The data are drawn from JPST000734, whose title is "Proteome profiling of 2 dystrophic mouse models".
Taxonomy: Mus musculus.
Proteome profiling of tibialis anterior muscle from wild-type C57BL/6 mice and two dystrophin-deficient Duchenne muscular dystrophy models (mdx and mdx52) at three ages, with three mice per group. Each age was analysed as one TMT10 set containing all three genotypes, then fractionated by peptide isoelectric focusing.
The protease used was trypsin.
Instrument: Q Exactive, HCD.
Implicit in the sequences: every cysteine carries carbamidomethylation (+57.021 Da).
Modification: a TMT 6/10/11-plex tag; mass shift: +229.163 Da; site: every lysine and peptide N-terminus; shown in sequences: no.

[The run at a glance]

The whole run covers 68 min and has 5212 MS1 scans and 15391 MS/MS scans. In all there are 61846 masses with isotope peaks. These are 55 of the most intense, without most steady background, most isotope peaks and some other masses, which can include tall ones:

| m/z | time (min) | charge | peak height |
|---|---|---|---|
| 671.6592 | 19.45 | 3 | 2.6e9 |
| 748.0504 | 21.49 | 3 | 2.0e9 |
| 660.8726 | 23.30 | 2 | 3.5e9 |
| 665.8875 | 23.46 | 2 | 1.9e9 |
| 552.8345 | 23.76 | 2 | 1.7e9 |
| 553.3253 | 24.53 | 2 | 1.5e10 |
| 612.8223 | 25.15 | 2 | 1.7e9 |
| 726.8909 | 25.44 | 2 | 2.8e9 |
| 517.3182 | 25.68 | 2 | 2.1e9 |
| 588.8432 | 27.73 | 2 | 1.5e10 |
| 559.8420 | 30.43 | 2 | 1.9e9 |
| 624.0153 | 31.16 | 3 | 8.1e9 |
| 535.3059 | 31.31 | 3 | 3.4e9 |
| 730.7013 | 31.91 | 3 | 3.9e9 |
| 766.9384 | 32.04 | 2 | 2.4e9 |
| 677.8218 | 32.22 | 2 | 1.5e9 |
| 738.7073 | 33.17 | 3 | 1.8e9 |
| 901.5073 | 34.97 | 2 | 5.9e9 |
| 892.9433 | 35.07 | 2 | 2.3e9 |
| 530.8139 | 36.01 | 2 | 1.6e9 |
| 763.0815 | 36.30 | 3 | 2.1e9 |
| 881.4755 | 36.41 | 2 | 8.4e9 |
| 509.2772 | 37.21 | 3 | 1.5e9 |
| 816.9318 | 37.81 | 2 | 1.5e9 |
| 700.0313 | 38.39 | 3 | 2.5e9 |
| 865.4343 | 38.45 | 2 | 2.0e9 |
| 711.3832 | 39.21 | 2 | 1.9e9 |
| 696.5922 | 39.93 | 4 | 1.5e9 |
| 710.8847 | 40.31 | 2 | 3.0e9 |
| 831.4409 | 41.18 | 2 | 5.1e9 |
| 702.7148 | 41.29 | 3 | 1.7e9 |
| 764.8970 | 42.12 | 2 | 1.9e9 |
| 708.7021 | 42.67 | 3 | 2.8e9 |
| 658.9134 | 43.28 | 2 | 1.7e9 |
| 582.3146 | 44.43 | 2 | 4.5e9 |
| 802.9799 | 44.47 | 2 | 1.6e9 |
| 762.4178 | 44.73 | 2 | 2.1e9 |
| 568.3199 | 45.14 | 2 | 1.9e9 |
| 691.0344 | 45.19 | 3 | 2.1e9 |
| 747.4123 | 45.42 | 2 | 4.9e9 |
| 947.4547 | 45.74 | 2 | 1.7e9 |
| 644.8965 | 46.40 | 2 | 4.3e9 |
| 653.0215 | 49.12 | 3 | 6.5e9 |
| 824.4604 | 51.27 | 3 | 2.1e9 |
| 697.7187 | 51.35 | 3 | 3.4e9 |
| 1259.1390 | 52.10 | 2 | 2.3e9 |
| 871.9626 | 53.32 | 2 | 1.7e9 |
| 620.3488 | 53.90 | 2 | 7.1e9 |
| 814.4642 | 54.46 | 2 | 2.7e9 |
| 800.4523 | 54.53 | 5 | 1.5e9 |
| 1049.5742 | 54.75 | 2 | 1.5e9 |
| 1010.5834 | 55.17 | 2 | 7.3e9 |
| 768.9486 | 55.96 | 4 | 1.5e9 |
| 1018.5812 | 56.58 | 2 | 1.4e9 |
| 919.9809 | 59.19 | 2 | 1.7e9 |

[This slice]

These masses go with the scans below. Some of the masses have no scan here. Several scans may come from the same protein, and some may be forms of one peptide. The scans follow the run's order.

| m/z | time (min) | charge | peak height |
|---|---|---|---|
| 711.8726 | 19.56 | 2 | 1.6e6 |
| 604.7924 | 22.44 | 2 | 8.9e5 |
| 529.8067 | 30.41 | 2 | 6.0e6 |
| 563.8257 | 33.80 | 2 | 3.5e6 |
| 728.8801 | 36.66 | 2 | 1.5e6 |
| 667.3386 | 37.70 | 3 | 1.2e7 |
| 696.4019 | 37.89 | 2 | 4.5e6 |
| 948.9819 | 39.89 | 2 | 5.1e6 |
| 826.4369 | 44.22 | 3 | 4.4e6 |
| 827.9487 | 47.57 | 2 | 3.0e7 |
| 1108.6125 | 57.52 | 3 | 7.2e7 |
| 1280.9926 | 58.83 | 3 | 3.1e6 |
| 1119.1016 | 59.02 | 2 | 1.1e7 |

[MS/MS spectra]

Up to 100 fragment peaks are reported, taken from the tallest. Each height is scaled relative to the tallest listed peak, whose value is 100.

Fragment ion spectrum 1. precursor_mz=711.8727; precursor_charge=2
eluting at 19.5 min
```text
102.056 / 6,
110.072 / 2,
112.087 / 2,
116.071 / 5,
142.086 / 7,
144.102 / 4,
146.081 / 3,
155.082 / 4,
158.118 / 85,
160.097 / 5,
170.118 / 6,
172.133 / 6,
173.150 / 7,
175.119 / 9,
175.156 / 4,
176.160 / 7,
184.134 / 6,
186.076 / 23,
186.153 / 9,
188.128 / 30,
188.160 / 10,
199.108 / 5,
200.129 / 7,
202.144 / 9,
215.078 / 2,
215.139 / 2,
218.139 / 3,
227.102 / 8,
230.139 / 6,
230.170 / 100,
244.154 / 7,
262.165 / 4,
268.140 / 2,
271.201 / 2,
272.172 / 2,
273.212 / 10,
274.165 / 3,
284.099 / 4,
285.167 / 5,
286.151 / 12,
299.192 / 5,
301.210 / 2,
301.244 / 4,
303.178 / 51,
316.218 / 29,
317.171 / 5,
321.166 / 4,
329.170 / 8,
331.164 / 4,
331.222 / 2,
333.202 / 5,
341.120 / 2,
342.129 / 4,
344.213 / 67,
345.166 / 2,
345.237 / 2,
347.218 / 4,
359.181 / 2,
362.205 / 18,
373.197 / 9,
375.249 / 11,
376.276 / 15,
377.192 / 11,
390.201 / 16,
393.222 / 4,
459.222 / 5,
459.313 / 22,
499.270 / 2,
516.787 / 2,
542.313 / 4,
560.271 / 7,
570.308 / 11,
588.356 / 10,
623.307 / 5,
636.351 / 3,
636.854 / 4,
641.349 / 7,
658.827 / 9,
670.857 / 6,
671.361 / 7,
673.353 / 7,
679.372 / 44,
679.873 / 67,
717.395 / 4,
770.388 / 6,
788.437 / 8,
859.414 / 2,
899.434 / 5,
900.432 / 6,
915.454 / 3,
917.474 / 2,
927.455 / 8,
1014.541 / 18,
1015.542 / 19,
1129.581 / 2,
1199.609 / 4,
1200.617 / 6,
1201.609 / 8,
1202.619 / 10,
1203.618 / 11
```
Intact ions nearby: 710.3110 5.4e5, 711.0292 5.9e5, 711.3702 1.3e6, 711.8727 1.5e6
Candidate: NPEAEEM[Oxidation]K picked at isotope +1
P(correct): 70%
Not ruled out: none
From: CUE domain-containing protein 2 (Cuedc2, Q9CXX9), if the peptide is right
Labelled peaks: 230.170 intact tag, 679.873 p-CH4SO^2+ M+1, 344.213 b1, 679.372 p-CH4SO^2+, 316.218 a1, 459.313 y2-CH4SO, 376.276 y1, 570.308 b3, 588.356 y3-CH4SO, 788.437 y5-CH4SO, 641.349 b4, 102.056 immonium E, 900.432 b6 M+1, 770.388 b5, 899.434 b6, 717.395 y4-CH4SO, 542.313 a3, 917.474 y6-CH4SO

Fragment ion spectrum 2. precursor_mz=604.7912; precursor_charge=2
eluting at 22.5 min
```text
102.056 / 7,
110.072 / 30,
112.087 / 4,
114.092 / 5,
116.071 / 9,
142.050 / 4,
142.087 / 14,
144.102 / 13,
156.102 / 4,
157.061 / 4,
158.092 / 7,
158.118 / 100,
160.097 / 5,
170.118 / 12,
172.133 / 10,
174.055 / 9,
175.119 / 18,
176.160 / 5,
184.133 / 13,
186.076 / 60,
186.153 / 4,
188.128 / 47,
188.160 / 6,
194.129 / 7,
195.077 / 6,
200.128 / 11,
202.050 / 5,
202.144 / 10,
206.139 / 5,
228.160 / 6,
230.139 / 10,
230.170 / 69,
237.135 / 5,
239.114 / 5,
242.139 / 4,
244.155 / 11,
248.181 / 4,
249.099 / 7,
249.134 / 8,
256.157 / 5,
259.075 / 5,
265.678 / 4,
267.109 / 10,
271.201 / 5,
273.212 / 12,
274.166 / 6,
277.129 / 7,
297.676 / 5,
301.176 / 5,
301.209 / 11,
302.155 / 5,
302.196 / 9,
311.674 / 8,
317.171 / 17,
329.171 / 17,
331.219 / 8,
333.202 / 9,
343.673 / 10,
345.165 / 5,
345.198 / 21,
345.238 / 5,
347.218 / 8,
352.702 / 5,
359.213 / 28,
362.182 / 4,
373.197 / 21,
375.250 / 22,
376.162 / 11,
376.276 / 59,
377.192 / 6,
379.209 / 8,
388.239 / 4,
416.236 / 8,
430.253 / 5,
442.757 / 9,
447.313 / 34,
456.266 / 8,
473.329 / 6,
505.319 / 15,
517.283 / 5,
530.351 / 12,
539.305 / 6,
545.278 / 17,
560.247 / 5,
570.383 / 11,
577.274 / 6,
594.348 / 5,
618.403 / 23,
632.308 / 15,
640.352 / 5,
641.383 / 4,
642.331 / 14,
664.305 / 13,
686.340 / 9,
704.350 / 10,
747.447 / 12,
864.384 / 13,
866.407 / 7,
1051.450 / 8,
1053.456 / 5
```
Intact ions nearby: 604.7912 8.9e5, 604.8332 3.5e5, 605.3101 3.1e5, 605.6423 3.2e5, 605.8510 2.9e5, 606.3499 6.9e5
Candidate: DAESPSW[Dioxidation]R
P(correct): 40%
Not ruled out: none
From: Unconventional myosin-Ic (Myo1c, Q9WTI7), if the peptide is right
Labelled peaks: 230.170 intact tag, 345.198 b1, 175.119 y1, 545.278 b3, 632.308 b4, 864.384 y7, 664.305 y5, 376.162 y2-NH3, 416.236 b2, 158.092 y1-NH3, 102.056 immonium E, 577.274 y4, 517.283 a3, 560.247 y4-NH3, 388.239 a2, 112.087 immonium R-NH3

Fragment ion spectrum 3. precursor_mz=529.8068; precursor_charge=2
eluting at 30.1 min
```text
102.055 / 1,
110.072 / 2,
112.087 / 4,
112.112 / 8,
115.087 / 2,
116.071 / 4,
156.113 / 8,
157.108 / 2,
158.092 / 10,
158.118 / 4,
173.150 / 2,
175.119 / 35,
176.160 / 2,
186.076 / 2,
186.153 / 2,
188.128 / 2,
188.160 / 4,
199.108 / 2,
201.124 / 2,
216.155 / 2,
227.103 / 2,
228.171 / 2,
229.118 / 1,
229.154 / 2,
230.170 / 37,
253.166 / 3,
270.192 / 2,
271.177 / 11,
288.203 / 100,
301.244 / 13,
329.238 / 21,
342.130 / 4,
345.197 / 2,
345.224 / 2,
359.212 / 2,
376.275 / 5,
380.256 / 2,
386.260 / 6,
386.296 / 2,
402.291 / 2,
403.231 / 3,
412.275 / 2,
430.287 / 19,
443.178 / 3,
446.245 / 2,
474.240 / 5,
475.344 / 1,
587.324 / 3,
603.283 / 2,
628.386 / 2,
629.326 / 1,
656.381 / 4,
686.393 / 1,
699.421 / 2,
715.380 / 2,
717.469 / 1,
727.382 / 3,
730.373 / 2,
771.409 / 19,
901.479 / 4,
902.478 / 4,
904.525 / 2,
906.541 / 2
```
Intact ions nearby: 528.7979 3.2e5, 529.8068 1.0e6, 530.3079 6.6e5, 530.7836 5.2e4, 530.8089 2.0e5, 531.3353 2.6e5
Candidate: VTPEDLR
P(correct): 95%
Not ruled out: none
From: Interleukin-1 receptor accessory protein (Il1rap, Q61730)
Labelled peaks: 288.203 y2, 230.170 intact tag, 175.119 y1, 329.238 b1, 771.409 b5, 430.287 b2, 301.244 a1, 271.177 y2-NH3, 158.092 y1-NH3, 342.130 int. PED, 112.087 immonium R-NH3, 656.381 b4, 403.231 y3, 443.178 int. TPED, 412.275 b2-H2O, 628.386 a4, 270.192 y2-H2O, 402.291 a2, 157.108 y1-H2O, 730.373 y6, 199.108 int. TP, 227.103 int. PE, 201.124 int. DL-CO, 229.118 int. DL, 629.326 y5, 102.055 immonium E

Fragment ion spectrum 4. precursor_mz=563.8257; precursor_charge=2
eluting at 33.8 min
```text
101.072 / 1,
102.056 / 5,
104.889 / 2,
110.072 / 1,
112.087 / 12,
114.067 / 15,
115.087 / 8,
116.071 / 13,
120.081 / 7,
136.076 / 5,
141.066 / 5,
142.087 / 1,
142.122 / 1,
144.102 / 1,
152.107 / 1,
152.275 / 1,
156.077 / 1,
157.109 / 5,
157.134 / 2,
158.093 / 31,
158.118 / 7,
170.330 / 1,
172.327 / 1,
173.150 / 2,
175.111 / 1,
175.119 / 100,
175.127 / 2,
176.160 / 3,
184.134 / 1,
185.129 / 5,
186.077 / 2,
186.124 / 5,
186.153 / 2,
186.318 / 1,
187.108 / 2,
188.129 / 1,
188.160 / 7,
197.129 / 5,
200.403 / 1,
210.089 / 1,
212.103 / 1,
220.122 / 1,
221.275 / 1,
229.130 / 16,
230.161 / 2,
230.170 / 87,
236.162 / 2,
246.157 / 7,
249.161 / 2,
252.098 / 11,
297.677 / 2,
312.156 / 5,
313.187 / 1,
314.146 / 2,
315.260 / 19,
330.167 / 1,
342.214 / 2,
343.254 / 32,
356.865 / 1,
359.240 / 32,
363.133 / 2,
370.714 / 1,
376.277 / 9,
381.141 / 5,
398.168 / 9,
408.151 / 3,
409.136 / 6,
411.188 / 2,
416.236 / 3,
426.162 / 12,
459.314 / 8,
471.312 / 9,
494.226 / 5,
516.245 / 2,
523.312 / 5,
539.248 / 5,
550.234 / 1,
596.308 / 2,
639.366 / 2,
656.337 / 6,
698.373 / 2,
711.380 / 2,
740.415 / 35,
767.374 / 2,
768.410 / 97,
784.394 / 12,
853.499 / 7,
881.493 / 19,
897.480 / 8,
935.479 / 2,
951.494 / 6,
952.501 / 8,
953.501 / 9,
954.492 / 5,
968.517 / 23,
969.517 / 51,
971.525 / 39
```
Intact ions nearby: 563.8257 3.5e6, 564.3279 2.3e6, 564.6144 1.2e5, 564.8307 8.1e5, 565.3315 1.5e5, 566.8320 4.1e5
Candidate: LQD[Dehydrated]AEIAR
P(correct): 85%
Not ruled out: none
From: Protein S100-A6 (S100a6, P14069)
Labelled peaks: 175.119 y1, 768.410 b5, 230.170 intact tag, 740.415 a5, 343.254 b1, 359.240 y3, 158.093 y1-NH3, 315.260 a1, 881.493 b6, 229.130 y2-NH3, 112.087 immonium R-NH3, 426.162 int. QD[Dehydrated]AE, 784.394 y7, 471.312 b2, 246.157 y2, 853.499 a6, 656.337 y6, 157.109 y1-H2O, 185.129 int. IA, 102.056 immonium E, 767.374 y7-NH3, 342.214 y3-NH3, 639.366 b4, 411.188 int. D[Dehydrated]AEI, 157.134 int. IA-CO, 101.072 immonium Q

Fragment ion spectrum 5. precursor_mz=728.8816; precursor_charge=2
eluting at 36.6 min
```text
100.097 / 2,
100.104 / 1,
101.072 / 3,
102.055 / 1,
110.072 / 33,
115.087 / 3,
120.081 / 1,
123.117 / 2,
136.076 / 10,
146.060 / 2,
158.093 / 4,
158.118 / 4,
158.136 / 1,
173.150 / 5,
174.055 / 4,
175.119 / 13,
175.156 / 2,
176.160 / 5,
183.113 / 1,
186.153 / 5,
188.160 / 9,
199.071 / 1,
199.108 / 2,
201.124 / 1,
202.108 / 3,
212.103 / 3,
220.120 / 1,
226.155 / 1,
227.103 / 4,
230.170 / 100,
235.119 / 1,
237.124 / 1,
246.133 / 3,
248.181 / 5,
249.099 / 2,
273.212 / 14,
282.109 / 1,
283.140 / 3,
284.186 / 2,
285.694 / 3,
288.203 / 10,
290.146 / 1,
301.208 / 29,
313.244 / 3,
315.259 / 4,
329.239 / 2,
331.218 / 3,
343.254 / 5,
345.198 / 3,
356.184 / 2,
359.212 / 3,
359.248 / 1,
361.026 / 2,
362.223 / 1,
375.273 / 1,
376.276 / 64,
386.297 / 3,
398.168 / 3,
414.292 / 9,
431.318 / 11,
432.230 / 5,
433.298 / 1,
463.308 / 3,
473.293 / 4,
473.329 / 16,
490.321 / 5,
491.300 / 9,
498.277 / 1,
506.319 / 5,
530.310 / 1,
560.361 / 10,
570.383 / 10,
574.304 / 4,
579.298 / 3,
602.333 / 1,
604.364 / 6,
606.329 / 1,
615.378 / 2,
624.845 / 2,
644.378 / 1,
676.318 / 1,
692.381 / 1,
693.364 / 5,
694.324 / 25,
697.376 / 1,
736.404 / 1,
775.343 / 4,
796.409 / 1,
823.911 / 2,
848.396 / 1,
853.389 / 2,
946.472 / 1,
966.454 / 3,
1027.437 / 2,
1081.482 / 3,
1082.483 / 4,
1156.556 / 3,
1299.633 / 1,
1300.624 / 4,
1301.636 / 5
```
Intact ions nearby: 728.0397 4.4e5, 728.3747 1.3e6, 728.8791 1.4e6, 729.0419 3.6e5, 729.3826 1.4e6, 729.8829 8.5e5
Candidate: ALW[Trp->Kynurenin]CSDDK
P(correct): 90%
Not ruled out: none
From: Serine-threonine kinase receptor-associated protein (Strap, Q9Z1Z2)
Labelled peaks: 230.170 intact tag, 376.276 y1, 301.208 b1, 273.212 a1, 414.292 b2, 491.300 y2, 604.364 b3, 693.364 y4, 473.293 y2-H2O, 966.454 b6, 386.297 a2, 1156.556 y7, 1081.482 b7, 853.389 y5, 606.329 y3, 359.248 y1-NH3

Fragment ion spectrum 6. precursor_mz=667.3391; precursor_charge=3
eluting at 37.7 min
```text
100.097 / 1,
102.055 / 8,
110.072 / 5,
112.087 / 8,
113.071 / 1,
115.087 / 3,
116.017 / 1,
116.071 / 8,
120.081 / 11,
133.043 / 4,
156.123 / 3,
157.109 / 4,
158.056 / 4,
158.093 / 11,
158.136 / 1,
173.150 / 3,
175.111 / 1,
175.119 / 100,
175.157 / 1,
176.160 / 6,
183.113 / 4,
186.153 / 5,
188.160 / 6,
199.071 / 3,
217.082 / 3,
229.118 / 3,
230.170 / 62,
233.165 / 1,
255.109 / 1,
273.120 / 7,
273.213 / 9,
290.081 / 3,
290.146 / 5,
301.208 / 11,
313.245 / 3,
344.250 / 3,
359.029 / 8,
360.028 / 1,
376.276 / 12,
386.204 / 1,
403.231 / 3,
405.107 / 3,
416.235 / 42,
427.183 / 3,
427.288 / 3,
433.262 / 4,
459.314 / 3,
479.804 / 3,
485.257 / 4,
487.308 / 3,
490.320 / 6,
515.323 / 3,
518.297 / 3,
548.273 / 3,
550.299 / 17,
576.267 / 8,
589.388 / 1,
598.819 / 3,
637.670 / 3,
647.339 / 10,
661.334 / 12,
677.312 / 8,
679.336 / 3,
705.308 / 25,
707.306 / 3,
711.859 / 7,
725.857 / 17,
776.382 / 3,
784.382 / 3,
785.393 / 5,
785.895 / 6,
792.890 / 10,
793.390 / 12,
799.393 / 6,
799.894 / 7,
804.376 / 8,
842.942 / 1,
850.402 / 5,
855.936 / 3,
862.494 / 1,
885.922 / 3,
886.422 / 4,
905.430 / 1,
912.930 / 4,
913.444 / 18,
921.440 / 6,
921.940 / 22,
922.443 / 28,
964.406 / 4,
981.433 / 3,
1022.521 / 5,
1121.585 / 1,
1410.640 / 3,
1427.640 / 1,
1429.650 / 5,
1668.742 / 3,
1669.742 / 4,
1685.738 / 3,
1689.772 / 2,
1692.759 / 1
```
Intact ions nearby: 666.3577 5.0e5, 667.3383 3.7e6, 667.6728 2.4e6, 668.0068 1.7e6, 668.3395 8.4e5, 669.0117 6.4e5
Candidate: ADCEVCKEFLDR
P(correct): 99%
Not ruled out: none
From: Cerebral dopamine neurotrophic factor (Cdnf, Q8CC36)
Labelled peaks: 175.119 y1, 230.170 intact tag, 416.235 b2, 705.308 b4, 913.444 b11^2+, 550.299 y4, 725.857 b8^2+, 793.390 y10^2+ M+1, 661.334 b7^2+, 158.093 y1-NH3, 301.208 b1, 120.081 immonium F, 792.890 y10^2+, 647.339 int. CKE, 273.213 a1, 677.312 a4, 576.267 b3, 804.376 b5, 102.055 immonium E, 112.087 immonium R-NH3, 799.894 b9^2+ M+1, 273.120 y2-NH3, 799.393 b9^2+, 290.146 y2, 850.402 y11^2+, 157.109 y1-H2O, 133.043 immonium C(cam), 964.406 b6, 776.382 a5, 518.297 int. CK, 548.273 a3, 403.231 y3, 487.308 int. KE, 459.314 int. KE-CO, 229.118 int. EV, 784.382 y10-NH3^2+, 679.336 y5, 405.107 int. DCE, 598.819 y7^2+, 290.081 int. CE, 855.936 b10^2+, 386.204 y3-NH3

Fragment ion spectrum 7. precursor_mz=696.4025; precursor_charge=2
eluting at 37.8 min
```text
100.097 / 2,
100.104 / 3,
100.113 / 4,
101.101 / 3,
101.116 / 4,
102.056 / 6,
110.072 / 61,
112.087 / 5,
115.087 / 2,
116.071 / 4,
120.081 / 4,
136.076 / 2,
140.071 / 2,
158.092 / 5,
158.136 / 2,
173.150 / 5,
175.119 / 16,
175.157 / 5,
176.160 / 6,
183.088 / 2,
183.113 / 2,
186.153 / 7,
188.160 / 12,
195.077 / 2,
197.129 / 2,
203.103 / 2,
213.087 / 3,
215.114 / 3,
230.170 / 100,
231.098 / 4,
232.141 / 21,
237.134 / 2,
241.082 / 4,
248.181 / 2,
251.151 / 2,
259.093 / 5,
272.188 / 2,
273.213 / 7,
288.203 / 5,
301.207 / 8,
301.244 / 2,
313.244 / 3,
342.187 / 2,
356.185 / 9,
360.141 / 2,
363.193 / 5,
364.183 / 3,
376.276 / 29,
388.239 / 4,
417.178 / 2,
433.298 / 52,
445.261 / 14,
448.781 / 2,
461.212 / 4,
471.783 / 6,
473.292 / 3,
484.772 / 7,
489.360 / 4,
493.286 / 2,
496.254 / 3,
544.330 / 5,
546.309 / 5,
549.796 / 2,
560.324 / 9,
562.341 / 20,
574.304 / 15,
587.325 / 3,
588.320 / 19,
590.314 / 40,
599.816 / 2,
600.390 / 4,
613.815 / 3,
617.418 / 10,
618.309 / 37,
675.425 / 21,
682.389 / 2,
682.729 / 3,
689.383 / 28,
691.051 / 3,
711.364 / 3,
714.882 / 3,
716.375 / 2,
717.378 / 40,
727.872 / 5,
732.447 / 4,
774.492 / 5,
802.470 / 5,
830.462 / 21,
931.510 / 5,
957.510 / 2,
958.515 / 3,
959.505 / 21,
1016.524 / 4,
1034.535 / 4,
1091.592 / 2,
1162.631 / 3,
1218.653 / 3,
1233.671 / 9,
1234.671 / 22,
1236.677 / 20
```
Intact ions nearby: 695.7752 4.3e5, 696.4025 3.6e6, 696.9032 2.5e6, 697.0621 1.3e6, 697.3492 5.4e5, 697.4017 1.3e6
Candidate: AD[Dehydrated]GYVLEGK
P(correct): 85%
Not ruled out: none
From: Small ribosomal subunit protein eS8 (Rps8, P62242)
Labelled peaks: 230.170 intact tag, 433.298 y2, 717.378 b5, 590.314 a4, 618.309 b4, 376.276 y1, 689.383 a5, 675.425 y4, 959.505 b7, 830.462 b6, 562.341 y3, 301.207 b1, 273.213 a1, 102.056 immonium E, 802.470 a6, 544.330 y3-H2O, 774.492 y5, 931.510 a7, 1016.524 b8, 1091.592 y8, 136.076 immonium Y, 417.178 int. D[Dehydrated]GYV

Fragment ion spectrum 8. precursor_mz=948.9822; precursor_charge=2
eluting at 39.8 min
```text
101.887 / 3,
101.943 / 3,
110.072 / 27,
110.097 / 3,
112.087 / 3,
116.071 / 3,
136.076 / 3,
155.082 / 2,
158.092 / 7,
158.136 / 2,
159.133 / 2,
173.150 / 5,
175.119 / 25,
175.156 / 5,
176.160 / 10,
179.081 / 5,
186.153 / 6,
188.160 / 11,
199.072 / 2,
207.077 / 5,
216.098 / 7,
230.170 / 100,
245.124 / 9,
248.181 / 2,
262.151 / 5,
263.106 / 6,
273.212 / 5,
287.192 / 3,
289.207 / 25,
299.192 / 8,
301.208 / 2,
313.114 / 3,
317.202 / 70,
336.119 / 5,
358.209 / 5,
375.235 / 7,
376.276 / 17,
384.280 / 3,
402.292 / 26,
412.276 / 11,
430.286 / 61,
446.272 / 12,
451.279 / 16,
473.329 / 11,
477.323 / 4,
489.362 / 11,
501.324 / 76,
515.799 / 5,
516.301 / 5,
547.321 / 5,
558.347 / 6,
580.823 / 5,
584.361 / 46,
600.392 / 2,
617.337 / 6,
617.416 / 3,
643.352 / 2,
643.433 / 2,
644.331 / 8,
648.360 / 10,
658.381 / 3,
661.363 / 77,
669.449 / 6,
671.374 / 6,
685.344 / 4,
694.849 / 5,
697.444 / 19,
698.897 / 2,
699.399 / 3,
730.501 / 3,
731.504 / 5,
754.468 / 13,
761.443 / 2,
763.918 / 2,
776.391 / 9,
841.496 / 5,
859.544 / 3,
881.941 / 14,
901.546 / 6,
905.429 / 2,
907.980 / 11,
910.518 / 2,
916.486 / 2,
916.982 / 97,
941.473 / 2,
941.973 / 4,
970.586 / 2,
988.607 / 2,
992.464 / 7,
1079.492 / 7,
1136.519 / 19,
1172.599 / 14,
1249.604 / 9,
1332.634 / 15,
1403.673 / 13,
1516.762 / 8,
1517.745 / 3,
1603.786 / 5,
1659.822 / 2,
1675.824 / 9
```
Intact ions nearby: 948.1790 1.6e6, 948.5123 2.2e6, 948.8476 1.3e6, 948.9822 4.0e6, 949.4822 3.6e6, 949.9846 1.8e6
Candidate: SLAM[Oxidation]LGSSEDNTALSR
P(correct): 99%
Not ruled out: none
From: Sorting nexin-1 (Snx1, Q9WV80)
Labelled peaks: 230.170 intact tag, 916.982 p-CH4SO^2+, 661.363 y6, 501.324 b3, 317.202 b1, 430.286 b2, 584.361 b4-CH4SO, 402.292 a2, 175.119 y1, 289.207 a1, 1136.519 y11, 697.444 b5-CH4SO, 1332.634 b11-H2O, 1172.599 b10-CH4SO, 754.468 b6-CH4SO, 1403.673 y14-CH4SO, 446.272 y4, 473.329 a3, 412.276 b2-H2O, 648.360 b4, 1249.604 y12, 245.124 y2-NH3, 776.391 y7, 644.331 y6-NH3, 1516.762 y15-CH4SO, 216.098 int. NT, 1079.492 y10, 992.464 y9, 375.235 y3, 158.092 y1-NH3, 841.496 b7-CH4SO, 262.151 y2, 358.209 y3-NH3, 547.321 y5, 112.087 immonium R-NH3, 643.352 y6-H2O, 905.429 y8, 761.443 b5

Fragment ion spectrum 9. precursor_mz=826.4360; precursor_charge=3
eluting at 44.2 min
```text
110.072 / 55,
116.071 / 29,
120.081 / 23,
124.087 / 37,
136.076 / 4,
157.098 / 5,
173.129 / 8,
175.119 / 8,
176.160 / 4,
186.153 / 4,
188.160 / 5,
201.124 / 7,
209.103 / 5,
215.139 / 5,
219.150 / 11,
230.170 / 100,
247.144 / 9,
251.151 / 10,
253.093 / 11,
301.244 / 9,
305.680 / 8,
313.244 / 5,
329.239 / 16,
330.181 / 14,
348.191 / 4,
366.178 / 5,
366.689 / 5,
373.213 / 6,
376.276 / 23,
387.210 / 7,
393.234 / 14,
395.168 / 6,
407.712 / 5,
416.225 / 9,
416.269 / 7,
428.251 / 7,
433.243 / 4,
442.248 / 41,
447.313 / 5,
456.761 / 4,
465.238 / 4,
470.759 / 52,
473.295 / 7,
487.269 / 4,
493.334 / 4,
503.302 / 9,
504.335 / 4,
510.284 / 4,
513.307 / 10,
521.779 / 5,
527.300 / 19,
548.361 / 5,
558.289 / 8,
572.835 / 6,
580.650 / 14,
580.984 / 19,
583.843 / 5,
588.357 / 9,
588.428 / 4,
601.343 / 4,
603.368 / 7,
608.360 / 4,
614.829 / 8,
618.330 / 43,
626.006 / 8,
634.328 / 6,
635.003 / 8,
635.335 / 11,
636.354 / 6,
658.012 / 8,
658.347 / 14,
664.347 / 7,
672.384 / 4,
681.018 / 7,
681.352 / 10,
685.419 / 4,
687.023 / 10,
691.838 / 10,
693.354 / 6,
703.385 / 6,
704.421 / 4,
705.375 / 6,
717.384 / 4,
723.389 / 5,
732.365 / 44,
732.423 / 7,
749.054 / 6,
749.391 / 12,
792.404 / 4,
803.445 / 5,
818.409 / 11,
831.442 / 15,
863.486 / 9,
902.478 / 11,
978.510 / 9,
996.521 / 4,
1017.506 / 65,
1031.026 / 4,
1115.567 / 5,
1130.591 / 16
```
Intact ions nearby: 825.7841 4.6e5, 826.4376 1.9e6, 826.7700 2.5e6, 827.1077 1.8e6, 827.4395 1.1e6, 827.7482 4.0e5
Candidate: VSSDNVADLHDKYSSVSVP
P(correct): 99%
Not ruled out: none
From: Proteasome subunit beta type-5 (Psmb5, O55234)
Labelled peaks: 230.170 intact tag, 1017.506 b8, 110.072 immonium H, 618.330 b4, 116.071 y1, 1130.591 b9, 329.239 b1, 831.442 b6, 902.478 b7, 691.838 b11^2+, 301.244 a1, 503.302 b3, 416.269 b2, 634.328 b10^2+, 636.354 int. DKY, 803.445 a6, 366.178 int. DLH, 215.139 y2, 723.389 int. DKYS, 608.360 int. KYS, 136.076 immonium Y

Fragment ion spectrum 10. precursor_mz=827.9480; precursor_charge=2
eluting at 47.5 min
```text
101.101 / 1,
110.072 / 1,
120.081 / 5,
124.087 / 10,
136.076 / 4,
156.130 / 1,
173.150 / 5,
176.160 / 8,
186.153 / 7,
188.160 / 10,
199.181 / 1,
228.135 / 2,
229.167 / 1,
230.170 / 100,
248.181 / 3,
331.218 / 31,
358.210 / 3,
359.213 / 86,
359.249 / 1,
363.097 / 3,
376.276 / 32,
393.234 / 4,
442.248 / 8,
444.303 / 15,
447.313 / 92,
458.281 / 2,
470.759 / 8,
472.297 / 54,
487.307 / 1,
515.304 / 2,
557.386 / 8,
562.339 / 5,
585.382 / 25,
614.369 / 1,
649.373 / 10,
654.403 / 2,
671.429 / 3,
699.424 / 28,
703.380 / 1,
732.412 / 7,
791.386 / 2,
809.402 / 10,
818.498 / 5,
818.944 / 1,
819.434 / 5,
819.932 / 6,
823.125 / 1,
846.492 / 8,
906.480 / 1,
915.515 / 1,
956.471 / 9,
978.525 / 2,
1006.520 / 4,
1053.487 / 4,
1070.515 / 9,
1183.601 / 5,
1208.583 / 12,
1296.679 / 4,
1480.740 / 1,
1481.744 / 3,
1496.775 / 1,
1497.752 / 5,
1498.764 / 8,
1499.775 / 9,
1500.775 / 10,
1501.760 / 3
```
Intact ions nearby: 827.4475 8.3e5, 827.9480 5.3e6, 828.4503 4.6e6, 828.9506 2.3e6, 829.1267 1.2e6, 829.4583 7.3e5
Candidate: ELLNFCSDAK
P(correct): 99%
Not ruled out: none
From: Cerebral dopamine neurotrophic factor (Cdnf, Q8CC36)
Labelled peaks: 230.170 intact tag, 447.313 y2, 359.213 b1, 472.297 b2, 376.276 y1, 331.218 a1, 699.424 b4, 585.382 b3, 444.303 a2, 1208.583 b8, 649.373 y4, 809.402 y5, 956.471 y6, 1070.515 y7, 846.492 b5, 557.386 a3, 819.932 p-NH3^2+ M+1, 562.339 y3, 1183.601 y8, 818.498 a5, 819.434 p-NH3^2+, 120.081 immonium F, 1296.679 y9, 1053.487 y7-NH3, 1006.520 b6, 671.429 a4, 363.097 int. CSD, 978.525 a6, 228.135 int. LN, 791.386 y5-H2O, 359.249 y1-NH3, 818.944 p-H2O^2+

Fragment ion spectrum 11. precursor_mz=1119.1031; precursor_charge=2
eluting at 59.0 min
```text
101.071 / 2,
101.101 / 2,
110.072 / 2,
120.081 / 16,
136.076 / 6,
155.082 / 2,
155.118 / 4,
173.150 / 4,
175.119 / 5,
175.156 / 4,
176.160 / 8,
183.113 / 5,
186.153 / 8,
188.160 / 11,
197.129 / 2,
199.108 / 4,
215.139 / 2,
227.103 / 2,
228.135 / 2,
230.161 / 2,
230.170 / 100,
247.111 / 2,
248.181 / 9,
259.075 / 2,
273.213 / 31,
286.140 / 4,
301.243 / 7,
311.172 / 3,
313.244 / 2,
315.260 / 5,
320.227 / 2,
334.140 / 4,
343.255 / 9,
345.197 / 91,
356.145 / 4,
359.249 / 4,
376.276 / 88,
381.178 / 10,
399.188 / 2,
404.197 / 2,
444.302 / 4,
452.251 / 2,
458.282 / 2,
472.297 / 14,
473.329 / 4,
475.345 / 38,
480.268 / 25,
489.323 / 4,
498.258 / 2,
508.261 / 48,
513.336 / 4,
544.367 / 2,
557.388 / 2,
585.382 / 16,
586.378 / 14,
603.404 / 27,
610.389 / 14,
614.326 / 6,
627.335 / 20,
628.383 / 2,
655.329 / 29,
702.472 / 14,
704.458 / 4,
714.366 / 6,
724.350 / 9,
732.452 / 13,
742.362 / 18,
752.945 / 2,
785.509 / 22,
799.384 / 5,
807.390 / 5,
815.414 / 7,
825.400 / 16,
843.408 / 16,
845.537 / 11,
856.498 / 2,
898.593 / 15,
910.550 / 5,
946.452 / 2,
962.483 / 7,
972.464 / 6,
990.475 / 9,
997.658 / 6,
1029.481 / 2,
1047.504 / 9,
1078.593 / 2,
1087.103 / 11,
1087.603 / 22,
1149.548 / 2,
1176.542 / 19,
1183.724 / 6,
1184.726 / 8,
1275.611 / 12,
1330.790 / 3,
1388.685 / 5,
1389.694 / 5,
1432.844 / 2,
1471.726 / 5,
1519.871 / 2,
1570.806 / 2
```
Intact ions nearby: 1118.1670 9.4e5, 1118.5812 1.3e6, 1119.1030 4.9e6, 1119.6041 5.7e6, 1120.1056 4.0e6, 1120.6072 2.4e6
Candidate: DYFSTFGEVLM[Oxidation]VQVK
P(correct): 99%
Not ruled out: none
From: TAR DNA-binding protein 43 (Tardbp, Q921F2)
Labelled peaks: 230.170 intact tag, 345.197 b1, 376.276 y1, 508.261 b2, 475.345 y2, 655.329 b3, 603.404 y3, 480.268 a2, 1087.603 p-CH4SO^2+ M+1, 785.509 y5-CH4SO, 627.335 a3, 1176.542 b8, 742.362 b4, 825.400 b5-H2O, 843.408 b5, 120.081 immonium F, 898.593 y6-CH4SO, 702.472 y4, 586.378 y3-NH3, 1275.611 b9, 1087.103 p-CH4SO^2+, 724.350 b4-H2O, 1047.504 b7, 990.475 b6, 1184.726 y9-CH4SO M+1, 962.483 a6, 815.414 a5, 972.464 b6-H2O, 1183.724 y9-CH4SO, 714.366 a4, 997.658 y7-CH4SO, 136.076 immonium Y, 1389.694 b10 M+1, 1471.726 b11-CH4SO, 1388.685 b10, 334.140 int. FGE, 359.249 y1-NH3, 286.140 int. GEV, 1330.790 y10-CH4SO, 228.135 int. VQ, 101.071 immonium Q, 1029.481 b7-H2O, 247.111 int. M[Oxidation]V, 1570.806 b12-CH4SO

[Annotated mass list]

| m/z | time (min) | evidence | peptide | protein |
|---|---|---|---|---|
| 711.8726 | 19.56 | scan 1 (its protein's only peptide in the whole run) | NPEAEEM[Oxidation]K picked at isotope +1 (uncertain) | Cuedc2, if the peptide is right (rests on one peptide) |
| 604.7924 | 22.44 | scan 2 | DAESPSW[Dioxidation]R (only a guess) | Myo1c, if the peptide is right |
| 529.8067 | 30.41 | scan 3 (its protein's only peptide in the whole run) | VTPEDLR | Il1rap (rests on one peptide) |
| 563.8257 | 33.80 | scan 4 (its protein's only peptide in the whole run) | LQD[Dehydrated]AEIAR | S100a6 (rests on one peptide) |
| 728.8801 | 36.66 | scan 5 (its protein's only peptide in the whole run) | ALW[Trp->Kynurenin]CSDDK | Strap (rests on one peptide) |
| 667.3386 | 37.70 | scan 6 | ADCEVCKEFLDR | Cdnf |
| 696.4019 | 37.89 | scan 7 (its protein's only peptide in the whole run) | AD[Dehydrated]GYVLEGK | Rps8 (rests on one peptide) |
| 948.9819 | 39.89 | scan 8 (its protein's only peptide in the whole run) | SLAM[Oxidation]LGSSEDNTALSR | Snx1 (rests on one peptide) |
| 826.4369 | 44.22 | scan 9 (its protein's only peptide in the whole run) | VSSDNVADLHDKYSSVSVP | Psmb5 (rests on one peptide) |
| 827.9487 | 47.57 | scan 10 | ELLNFCSDAK | Cdnf |
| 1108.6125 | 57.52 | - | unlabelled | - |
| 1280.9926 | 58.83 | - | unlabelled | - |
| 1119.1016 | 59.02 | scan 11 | DYFSTFGEVLM[Oxidation]VQVK | Tardbp |

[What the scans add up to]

- Scans 6 and 10: 2 peptides of Cerebral dopamine neurotrophic factor (Cdnf, Q8CC36). These scans cover residues 35-46 and 66-75 of its 187 residues.